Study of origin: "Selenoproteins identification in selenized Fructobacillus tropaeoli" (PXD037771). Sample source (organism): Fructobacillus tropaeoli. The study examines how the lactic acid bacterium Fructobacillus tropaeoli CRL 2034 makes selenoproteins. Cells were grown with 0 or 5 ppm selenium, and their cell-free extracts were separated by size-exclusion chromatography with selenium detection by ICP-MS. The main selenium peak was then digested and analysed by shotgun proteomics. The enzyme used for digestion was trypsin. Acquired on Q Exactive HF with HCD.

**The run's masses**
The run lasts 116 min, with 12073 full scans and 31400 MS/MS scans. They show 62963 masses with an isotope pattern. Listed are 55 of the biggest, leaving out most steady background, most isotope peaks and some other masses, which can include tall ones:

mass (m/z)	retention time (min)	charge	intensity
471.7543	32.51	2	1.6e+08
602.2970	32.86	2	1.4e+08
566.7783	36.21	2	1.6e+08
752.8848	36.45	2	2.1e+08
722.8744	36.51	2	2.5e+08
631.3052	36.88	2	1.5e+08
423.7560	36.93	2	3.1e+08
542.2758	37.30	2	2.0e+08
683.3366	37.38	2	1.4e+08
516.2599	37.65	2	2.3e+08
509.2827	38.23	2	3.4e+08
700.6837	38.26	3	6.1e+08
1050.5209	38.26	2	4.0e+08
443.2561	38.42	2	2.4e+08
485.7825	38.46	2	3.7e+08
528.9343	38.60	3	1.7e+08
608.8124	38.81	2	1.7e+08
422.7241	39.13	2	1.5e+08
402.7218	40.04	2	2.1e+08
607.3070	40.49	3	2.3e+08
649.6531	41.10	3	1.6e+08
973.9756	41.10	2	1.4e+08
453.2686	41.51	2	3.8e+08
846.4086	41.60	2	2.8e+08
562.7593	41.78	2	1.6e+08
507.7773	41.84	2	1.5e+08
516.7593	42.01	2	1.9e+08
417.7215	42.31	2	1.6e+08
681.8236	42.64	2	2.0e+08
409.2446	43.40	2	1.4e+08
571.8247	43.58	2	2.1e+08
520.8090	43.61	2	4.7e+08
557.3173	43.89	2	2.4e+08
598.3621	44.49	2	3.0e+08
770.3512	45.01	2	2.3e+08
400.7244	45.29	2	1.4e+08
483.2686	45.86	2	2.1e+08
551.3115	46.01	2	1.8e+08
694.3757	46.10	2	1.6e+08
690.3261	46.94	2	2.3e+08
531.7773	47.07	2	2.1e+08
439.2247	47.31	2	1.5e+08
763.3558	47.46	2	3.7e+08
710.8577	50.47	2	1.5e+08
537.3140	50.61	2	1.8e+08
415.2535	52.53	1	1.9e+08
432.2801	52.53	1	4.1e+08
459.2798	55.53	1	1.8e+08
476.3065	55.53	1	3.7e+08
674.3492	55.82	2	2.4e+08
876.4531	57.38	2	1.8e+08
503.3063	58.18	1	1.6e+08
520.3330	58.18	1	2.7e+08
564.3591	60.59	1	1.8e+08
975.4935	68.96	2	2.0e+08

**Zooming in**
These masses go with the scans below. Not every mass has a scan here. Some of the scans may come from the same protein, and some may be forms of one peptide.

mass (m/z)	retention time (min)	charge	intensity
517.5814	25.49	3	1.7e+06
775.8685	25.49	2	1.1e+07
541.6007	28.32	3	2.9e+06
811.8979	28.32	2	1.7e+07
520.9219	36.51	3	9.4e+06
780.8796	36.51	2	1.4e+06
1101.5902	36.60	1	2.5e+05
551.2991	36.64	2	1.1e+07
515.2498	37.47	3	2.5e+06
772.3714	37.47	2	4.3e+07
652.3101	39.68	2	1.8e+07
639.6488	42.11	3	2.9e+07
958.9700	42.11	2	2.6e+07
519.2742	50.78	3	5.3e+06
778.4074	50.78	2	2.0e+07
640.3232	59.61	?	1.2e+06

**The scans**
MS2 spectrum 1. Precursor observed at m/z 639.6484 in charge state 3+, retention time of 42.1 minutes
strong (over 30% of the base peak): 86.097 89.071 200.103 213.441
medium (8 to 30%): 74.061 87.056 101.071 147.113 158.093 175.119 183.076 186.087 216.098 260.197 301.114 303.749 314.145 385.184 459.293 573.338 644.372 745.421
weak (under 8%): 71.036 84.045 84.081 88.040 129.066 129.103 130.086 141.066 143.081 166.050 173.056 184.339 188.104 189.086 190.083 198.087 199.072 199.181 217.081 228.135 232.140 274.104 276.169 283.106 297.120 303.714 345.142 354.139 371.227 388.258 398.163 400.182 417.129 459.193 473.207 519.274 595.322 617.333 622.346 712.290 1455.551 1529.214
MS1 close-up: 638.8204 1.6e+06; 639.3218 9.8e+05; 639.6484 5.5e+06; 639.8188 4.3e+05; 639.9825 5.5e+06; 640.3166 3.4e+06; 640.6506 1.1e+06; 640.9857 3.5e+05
Putative peptide: AQNAGTDALNTDTANAQLK (confidence 99%)
Protein: Exopolysaccharide export protein/domain GumC/Wzc1 (GumC) (R53137_KAKDMLNK_00104, A0ABN9YNG7)
Labelled peaks: 74.061 is y1++ | 84.045 is Imm-Q-NH3 | 84.081 is Imm-K-NH3 | 86.097 is Imm-L/I | 87.056 is Imm-N | 88.040 is Imm-D | 101.071 is Imm-Q | 129.066 is internal AG | 129.103 is y1-H2O+ | 130.086 is y1-NH3+ | 147.113 is y1+ | 158.093 is internal NA-CO | 183.076 is b2-NH3+ | 186.087 is internal NA | 188.104 is internal NT-CO | 189.086 is internal TD-CO | 198.087 is internal NT-H2O | 199.072 is internal TD-H2O | 200.103 is b2+ | 216.098 is internal NT | 217.081 is internal TD | 228.135 is internal LN | 260.197 is y2+ | 274.104 is internal GTD | 297.120 is b3-NH3+ | 314.145 is b3+ | 345.142 is internal AGTD | 371.227 is y3-NH3+ | 385.184 is b4+ | 388.258 is y3+ | 459.293 is y4+ | 573.338 is y5+ | 644.372 is y6+ | 712.290 is b8-NH3+ | 745.421 is y7+

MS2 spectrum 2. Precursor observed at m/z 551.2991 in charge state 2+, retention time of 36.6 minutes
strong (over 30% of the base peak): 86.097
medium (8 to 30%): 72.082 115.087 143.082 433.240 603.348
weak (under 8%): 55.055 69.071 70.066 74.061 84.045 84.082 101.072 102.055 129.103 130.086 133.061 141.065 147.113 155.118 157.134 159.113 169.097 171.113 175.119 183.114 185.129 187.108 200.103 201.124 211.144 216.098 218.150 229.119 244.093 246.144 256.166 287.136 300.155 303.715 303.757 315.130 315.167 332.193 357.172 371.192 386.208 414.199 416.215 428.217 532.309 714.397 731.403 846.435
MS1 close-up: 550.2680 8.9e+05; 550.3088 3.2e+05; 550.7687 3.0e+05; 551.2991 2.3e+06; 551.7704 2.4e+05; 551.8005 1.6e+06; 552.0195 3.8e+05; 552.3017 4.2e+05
Putative peptide: ALADGKANVDK (confidence 98%)
Protein: Exopolysaccharide export protein/domain GumC/Wzc1 (GumC) (R53137_KAKDMLNK_00104, A0ABN9YNG7)
Labelled peaks: 72.082 is Imm-V | 84.082 is Imm-K-NH3 | 86.097 is Imm-L/I | 129.103 is y1-H2O+ | 130.086 is y1-NH3+ | 147.113 is y1+ | 157.134 is a2+ | 185.129 is b2+ | 244.093 is internal ADG | 256.166 is b3+ | 300.155 is internal LAD | 371.192 is b4+ | 428.217 is b5+ | 731.403 is y7+ | 846.435 is y8+

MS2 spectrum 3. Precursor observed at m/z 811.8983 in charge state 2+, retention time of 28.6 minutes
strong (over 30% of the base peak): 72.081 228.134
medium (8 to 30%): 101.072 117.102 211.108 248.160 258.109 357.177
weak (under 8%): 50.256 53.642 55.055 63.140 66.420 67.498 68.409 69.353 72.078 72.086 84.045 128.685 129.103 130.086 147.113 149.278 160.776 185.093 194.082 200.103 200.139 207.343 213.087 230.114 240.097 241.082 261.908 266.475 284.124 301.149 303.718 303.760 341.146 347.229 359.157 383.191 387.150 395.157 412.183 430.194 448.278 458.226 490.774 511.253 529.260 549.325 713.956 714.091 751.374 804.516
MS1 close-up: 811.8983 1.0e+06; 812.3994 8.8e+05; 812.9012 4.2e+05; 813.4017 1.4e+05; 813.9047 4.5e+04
Putative peptide: VQETAQTNSDTTVTK (confidence 99%)
Protein: Exopolysaccharide export protein/domain GumC/Wzc1 (GumC) (R53137_KAKDMLNK_00104, A0ABN9YNG7)
Labelled peaks: 72.081 is Imm-V | 84.045 is Imm-E-H2O | 101.072 is Imm-Q | 129.103 is y1-H2O+ | 130.086 is y1-NH3+ | 147.113 is y1+ | 200.103 is internal AQ | 200.139 is a2+ | 211.108 is b2-NH3+ | 228.134 is b2+ | 230.114 is internal QT | 240.097 is internal QE-H2O | 248.160 is y2+ | 258.109 is internal QE | 301.149 is internal TAQ | 341.146 is internal QET-H2O | 347.229 is y3+ | 357.177 is b3+ | 359.157 is internal QET | 430.194 is internal QETA | 448.278 is y4+ | 458.226 is b4+ | 511.253 is b5-H2O+ | 529.260 is b5+ | 549.325 is y5+

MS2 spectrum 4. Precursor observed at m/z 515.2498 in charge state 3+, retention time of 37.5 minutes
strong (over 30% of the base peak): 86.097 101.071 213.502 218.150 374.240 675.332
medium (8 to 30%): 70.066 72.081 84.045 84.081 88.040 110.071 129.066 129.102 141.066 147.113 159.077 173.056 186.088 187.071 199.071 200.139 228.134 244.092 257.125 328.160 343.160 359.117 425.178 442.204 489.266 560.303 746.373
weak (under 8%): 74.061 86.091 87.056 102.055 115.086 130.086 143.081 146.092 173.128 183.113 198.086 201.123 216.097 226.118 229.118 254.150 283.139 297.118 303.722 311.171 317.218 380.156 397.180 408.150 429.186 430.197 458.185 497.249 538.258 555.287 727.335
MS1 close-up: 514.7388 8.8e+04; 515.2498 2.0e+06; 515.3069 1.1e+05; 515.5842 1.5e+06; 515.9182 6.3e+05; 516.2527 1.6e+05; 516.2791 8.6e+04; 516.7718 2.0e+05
Putative peptide: AGQANIDGAADADGVAK (confidence 99%)
Protein: Exopolysaccharide export protein/domain GumC/Wzc1 (GumC) (R53137_KAKDMLNK_00104, A0ABN9YNG7)
Labelled peaks: 72.081 is Imm-V | 74.061 is y1++ | 84.045 is Imm-Q-NH3 | 84.081 is Imm-K-NH3 | 86.097 is Imm-L/I | 87.056 is Imm-N | 88.040 is Imm-D | 101.071 is a2+ | 115.086 is internal AA-CO | 129.066 is b2+ | 129.102 is y1-H2O+ | 130.086 is y1-NH3+ | 143.081 is internal AA | 147.113 is y1+ | 159.077 is internal AD-CO | 173.056 is internal DG | 186.088 is internal GQ | 187.071 is internal AD | 200.139 is y2-H2O+ | 201.123 is y2-NH3+ | 218.150 is y2+ | 228.134 is internal NI | 229.118 is internal ID | 244.092 is internal DGA | 257.125 is b3+ | 317.218 is y3+ | 328.160 is b4+ | 343.160 is internal NID | 359.117 is internal DADG | 374.240 is y4+ | 425.178 is b5-NH3+ | 442.204 is b5+ | 489.266 is y5+ | 538.258 is b6-NH3+ | 555.287 is b6+ | 560.303 is y6+ | 675.332 is y7+ | 727.335 is b8+ | 746.373 is y8+

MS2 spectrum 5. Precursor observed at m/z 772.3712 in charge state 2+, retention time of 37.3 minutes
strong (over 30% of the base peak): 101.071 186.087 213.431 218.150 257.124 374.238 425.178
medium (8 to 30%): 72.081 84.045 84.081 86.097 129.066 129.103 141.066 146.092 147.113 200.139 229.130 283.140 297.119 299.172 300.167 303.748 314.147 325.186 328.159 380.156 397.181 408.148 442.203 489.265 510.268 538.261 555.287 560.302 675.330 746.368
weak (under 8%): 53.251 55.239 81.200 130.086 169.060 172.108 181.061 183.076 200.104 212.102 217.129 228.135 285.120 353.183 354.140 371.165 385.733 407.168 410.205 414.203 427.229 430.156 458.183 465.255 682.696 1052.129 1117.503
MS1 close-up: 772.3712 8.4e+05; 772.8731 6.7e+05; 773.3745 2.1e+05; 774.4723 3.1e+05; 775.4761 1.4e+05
The same neutral mass as scan 4, at another charge and at about the same time. Recurring here: that scan's b6+, y1+, y2+, y4+, y5+, y6+, y7+ and y8+.
Putative peptide: AGQANIDGAADADGVAK (confidence 99%)
Protein: Exopolysaccharide export protein/domain GumC/Wzc1 (GumC) (R53137_KAKDMLNK_00104, A0ABN9YNG7)
Labelled peaks: 72.081 is Imm-V | 84.045 is Imm-Q-NH3 | 84.081 is Imm-K-NH3 | 86.097 is Imm-L/I | 101.071 is a2+ | 129.066 is b2+ | 129.103 is y1-H2O+ | 130.086 is y1-NH3+ | 147.113 is y1+ | 172.108 is internal QA-CO | 186.087 is internal GQ | 200.104 is internal QA | 200.139 is y2-H2O+ | 218.150 is y2+ | 228.135 is internal NI | 229.130 is a3+ | 257.124 is b3+ | 299.172 is internal ANI | 300.167 is a4+ | 314.147 is internal QAN | 328.159 is b4+ | 371.165 is internal GQAN | 374.238 is y4+ | 425.178 is b5-NH3+ | 427.229 is internal QANI | 442.203 is b5+ | 489.265 is y5+ | 538.261 is b6-NH3+ | 555.287 is b6+ | 560.302 is y6+ | 675.330 is y7+ | 746.368 is y8+

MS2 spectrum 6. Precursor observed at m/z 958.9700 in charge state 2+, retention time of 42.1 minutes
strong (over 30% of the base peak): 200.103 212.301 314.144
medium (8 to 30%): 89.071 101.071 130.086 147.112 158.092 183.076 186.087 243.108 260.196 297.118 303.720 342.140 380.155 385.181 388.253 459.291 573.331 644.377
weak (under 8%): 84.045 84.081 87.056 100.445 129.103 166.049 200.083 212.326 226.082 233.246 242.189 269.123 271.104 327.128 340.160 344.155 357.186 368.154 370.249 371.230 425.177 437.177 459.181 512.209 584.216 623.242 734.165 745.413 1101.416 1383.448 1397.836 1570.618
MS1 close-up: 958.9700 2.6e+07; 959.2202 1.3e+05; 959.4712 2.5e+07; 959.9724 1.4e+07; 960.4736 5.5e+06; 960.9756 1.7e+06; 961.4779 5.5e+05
Same neutral mass as scan 1, in a different charge state and at about the same time. Recurring here: scan 1's b4+, y1+, y2+, y3+, y4+, y5+, y6+ and y7+.
Putative peptide: AQNAGTDALNTDTANAQLK (confidence 99%)
Protein: Exopolysaccharide export protein/domain GumC/Wzc1 (GumC) (R53137_KAKDMLNK_00104, A0ABN9YNG7)
Labelled peaks: 84.045 is Imm-Q-NH3 | 84.081 is Imm-K-NH3 | 87.056 is Imm-N | 101.071 is Imm-Q | 129.103 is y1-H2O+ | 130.086 is y1-NH3+ | 147.112 is y1+ | 158.092 is internal NA-CO | 183.076 is b2-NH3+ | 186.087 is internal NA | 200.103 is b2+ | 243.108 is internal QN | 260.196 is y2+ | 297.118 is b3-NH3+ | 314.144 is b3+ | 344.155 is internal NAGT | 357.186 is a4+ | 368.154 is b4-NH3+ | 371.230 is y3-NH3+ | 385.181 is b4+ | 388.253 is y3+ | 425.177 is b5-NH3+ | 459.291 is y4+ | 573.331 is y5+ | 644.377 is y6+ | 745.413 is y7+

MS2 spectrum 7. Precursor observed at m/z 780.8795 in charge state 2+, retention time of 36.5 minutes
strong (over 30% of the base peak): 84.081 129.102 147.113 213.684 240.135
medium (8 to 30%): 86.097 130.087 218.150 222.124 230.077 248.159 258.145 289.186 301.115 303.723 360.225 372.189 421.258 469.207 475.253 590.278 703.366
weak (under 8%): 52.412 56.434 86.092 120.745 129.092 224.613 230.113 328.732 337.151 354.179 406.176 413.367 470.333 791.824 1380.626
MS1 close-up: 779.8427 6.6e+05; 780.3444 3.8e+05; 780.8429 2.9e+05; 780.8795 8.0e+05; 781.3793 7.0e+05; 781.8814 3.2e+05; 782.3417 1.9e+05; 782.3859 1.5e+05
Putative peptide: EKNDANSVIDDAAAK (confidence 99%)
Protein: Exopolysaccharide export protein/domain GumC/Wzc1 (GumC) (R53137_KAKDMLNK_00104, A0ABN9YNG7)
Labelled peaks: 84.081 is Imm-K-NH3 | 86.097 is Imm-L/I | 129.102 is y1-H2O+ | 130.087 is y1-NH3+ | 147.113 is y1+ | 218.150 is y2+ | 230.077 is internal ND | 240.135 is b2-H2O+ | 258.145 is b2+ | 289.186 is y3+ | 301.115 is internal NDA | 354.179 is b3-H2O+ | 360.225 is y4+ | 372.189 is b3+ | 469.207 is b4-H2O+ | 475.253 is y5+ | 590.278 is y6+ | 703.366 is y7+

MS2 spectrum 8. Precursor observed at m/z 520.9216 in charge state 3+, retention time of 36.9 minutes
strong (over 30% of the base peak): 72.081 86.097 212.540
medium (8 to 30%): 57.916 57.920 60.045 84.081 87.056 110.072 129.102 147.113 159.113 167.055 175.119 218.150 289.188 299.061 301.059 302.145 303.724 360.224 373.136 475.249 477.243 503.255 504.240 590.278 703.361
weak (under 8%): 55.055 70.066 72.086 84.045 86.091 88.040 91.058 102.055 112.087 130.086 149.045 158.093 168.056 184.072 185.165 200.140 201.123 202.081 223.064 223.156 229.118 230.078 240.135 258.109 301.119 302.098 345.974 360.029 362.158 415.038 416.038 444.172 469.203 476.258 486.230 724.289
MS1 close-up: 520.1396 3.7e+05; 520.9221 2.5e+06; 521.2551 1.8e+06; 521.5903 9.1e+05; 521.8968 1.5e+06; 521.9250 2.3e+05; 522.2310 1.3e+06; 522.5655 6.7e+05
The same neutral mass as scan 7, in a different charge state and at about the same time. Shared peaks include that scan's y1+, y2+, y3+, y4+, y5+, y6+ and y7+.
Putative peptide: EKNDANSVIDDAAAK (confidence 99%)
Protein: Exopolysaccharide export protein/domain GumC/Wzc1 (GumC) (R53137_KAKDMLNK_00104, A0ABN9YNG7)
Labelled peaks: 60.045 is Imm-S | 72.081 is Imm-V | 84.045 is Imm-E-H2O | 84.081 is Imm-K-NH3 | 86.097 is Imm-L/I | 87.056 is Imm-N | 88.040 is Imm-D | 102.055 is a1+ | 129.102 is y1-H2O+ | 130.086 is y1-NH3+ | 147.113 is y1+ | 184.072 is internal NS-H2O | 200.140 is y2-H2O+ | 201.123 is y2-NH3+ | 202.081 is internal NS | 218.150 is y2+ | 229.118 is internal ID | 230.078 is internal ND | 240.135 is b2-H2O+ | 258.109 is internal DAA | 289.188 is y3+ | 302.098 is internal DDA | 360.224 is y4+ | 373.136 is internal DDAA | 469.203 is b4-H2O+ | 475.249 is y5+ | 590.278 is y6+ | 703.361 is y7+

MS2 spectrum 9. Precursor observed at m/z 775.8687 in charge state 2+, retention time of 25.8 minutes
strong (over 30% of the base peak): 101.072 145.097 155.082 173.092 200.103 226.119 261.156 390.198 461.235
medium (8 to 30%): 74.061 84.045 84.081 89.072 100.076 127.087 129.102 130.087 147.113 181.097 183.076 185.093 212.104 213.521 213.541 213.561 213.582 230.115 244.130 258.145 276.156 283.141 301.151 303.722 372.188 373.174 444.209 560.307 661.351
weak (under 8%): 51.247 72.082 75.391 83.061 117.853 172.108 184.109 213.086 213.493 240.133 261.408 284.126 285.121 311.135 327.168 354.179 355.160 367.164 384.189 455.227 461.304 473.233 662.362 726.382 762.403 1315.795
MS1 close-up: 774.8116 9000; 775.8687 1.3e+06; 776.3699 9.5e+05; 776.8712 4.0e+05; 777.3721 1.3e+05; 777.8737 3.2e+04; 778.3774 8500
Putative peptide: ATAQTNSDTTVANEK (confidence 99%)
Protein: Exopolysaccharide export protein/domain GumC/Wzc1 (GumC) (R53137_KAKDMLNK_00104, A0ABN9YNG7)
Labelled peaks: 72.082 is Imm-V | 74.061 is Imm-T | 84.045 is Imm-E-H2O | 84.081 is Imm-K-NH3 | 101.072 is Imm-Q | 129.102 is y1-H2O+ | 130.087 is y1-NH3+ | 145.097 is a2+ | 147.113 is y1+ | 155.082 is b2-H2O+ | 172.108 is internal AQ-CO | 173.092 is b2+ | 200.103 is internal AQ | 212.104 is internal QT-H2O | 226.119 is b3-H2O+ | 230.115 is internal QT | 244.130 is b3+ | 258.145 is y2-H2O+ | 276.156 is y2+ | 283.141 is internal TAQ-H2O | 301.151 is internal TAQ | 354.179 is b4-H2O+ | 355.160 is b4-NH3+ | 372.188 is b4+ | 373.174 is y3-NH3+ | 390.198 is y3+ | 444.209 is y4-NH3+ | 455.227 is b5-H2O+ | 461.235 is y4+ | 473.233 is b5+ | 560.307 is y5+ | 661.351 is y6+ | 762.403 is y7+

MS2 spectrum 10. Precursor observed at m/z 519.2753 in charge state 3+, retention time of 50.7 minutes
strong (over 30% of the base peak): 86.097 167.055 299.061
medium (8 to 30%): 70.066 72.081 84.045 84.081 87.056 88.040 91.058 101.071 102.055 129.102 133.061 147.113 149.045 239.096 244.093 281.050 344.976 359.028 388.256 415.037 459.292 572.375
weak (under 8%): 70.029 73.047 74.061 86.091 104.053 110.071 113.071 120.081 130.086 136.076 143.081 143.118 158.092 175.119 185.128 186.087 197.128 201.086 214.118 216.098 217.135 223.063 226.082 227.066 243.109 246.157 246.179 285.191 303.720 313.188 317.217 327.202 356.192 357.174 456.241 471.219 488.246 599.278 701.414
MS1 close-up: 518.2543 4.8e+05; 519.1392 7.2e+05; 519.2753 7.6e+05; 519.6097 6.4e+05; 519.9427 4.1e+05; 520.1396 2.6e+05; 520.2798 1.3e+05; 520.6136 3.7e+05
Putative peptide: DQINQANAEIAAAVK (confidence 99%)
Protein: Exopolysaccharide export protein/domain GumC/Wzc1 (GumC) (R53137_KAKDMLNK_00104, A0ABN9YNG7)
Labelled peaks: 72.081 is Imm-V | 74.061 is y1++ | 84.045 is Imm-E-H2O | 84.081 is Imm-K-NH3 | 86.097 is Imm-L/I | 87.056 is Imm-N | 88.040 is a1+ | 101.071 is Imm-Q | 102.055 is Imm-E | 129.102 is y1-H2O+ | 130.086 is y1-NH3+ | 147.113 is y1+ | 214.118 is internal AAA | 216.098 is a2+ | 226.082 is b2-H2O+ | 227.066 is b2-NH3+ | 244.093 is b2+ | 246.179 is y2+ | 313.188 is internal AAAV | 317.217 is y3+ | 327.202 is internal IAAA | 356.192 is internal QIN | 357.174 is b3+ | 388.256 is y4+ | 459.292 is y5+ | 471.219 is b4+ | 572.375 is y6+ | 599.278 is b5+ | 701.414 is y7+

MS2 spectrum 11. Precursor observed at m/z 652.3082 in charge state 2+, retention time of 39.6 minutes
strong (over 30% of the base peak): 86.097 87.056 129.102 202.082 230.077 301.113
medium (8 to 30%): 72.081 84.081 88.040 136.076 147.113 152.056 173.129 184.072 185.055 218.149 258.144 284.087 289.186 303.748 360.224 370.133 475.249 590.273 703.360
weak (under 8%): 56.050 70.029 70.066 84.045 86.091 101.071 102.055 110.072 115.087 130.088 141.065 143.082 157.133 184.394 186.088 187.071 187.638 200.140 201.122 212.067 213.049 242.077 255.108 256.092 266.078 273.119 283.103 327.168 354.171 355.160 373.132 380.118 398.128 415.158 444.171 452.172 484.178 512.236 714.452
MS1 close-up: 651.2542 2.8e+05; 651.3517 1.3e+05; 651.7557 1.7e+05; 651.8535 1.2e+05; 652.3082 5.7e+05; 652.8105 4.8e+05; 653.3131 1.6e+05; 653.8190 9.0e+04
Against scan 8, the neutral mass is about 257.14 Da lighter. Recurring here: scan 8's y1+, y2+, y3+, y4+, y5+, y6+ and y7+.
Putative peptide: NDANSVIDDAAAK (confidence 99%)
Protein: Exopolysaccharide export protein/domain GumC/Wzc1 (GumC) (R53137_KAKDMLNK_00104, A0ABN9YNG7)
Labelled peaks: 72.081 is Imm-V | 84.081 is Imm-K-NH3 | 86.097 is Imm-L/I | 87.056 is a1+ | 88.040 is Imm-D | 115.087 is internal AA-CO | 129.102 is y1-H2O+ | 130.088 is y1-NH3+ | 143.082 is internal AA | 147.113 is y1+ | 186.088 is internal AN | 187.071 is internal DA | 200.140 is y2-H2O+ | 201.122 is y2-NH3+ | 202.082 is a2+ | 212.067 is b2-H2O+ | 213.049 is b2-NH3+ | 218.149 is y2+ | 230.077 is b2+ | 273.119 is a3+ | 283.103 is b3-H2O+ | 284.087 is b3-NH3+ | 289.186 is y3+ | 301.113 is b3+ | 360.224 is y4+ | 373.132 is internal DDAA | 398.128 is b4-NH3+ | 415.158 is b4+ | 475.249 is y5+ | 484.178 is b5-H2O+ | 590.273 is y6+ | 703.360 is y7+

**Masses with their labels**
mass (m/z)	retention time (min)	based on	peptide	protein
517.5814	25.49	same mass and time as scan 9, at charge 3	ATAQTNSDTTVANEK	Exopolysaccharide export protein/domain GumC/Wzc1 (GumC) (A0ABN9YNG7)
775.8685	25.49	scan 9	ATAQTNSDTTVANEK	Exopolysaccharide export protein/domain GumC/Wzc1 (GumC) (A0ABN9YNG7)
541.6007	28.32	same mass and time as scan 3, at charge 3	VQETAQTNSDTTVTK	Exopolysaccharide export protein/domain GumC/Wzc1 (GumC) (A0ABN9YNG7)
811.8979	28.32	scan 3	VQETAQTNSDTTVTK	Exopolysaccharide export protein/domain GumC/Wzc1 (GumC) (A0ABN9YNG7)
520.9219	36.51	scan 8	EKNDANSVIDDAAAK	Exopolysaccharide export protein/domain GumC/Wzc1 (GumC) (A0ABN9YNG7)
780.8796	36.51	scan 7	EKNDANSVIDDAAAK	Exopolysaccharide export protein/domain GumC/Wzc1 (GumC) (A0ABN9YNG7)
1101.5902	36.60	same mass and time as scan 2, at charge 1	ALADGKANVDK	Exopolysaccharide export protein/domain GumC/Wzc1 (GumC) (A0ABN9YNG7)
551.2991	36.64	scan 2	ALADGKANVDK	Exopolysaccharide export protein/domain GumC/Wzc1 (GumC) (A0ABN9YNG7)
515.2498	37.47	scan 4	AGQANIDGAADADGVAK	Exopolysaccharide export protein/domain GumC/Wzc1 (GumC) (A0ABN9YNG7)
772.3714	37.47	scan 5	AGQANIDGAADADGVAK	Exopolysaccharide export protein/domain GumC/Wzc1 (GumC) (A0ABN9YNG7)
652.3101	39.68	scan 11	NDANSVIDDAAAK	Exopolysaccharide export protein/domain GumC/Wzc1 (GumC) (A0ABN9YNG7)
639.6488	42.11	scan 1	AQNAGTDALNTDTANAQLK	Exopolysaccharide export protein/domain GumC/Wzc1 (GumC) (A0ABN9YNG7)
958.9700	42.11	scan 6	AQNAGTDALNTDTANAQLK	Exopolysaccharide export protein/domain GumC/Wzc1 (GumC) (A0ABN9YNG7)
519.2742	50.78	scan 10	DQINQANAEIAAAVK	Exopolysaccharide export protein/domain GumC/Wzc1 (GumC) (A0ABN9YNG7)
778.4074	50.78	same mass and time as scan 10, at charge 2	DQINQANAEIAAAVK	Exopolysaccharide export protein/domain GumC/Wzc1 (GumC) (A0ABN9YNG7)
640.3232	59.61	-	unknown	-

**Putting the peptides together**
- Scans 1, 2, 3, 4, 5, 6, 7, 8, 9, 10 and 11: 8 peptides of Exopolysaccharide export protein/domain GumC/Wzc1 (GumC) (R53137_KAKDMLNK_00104, A0ABN9YNG7). These scans cover residues 3614-3628, 3685-3703 and 3733-3805 of its 5165 residues.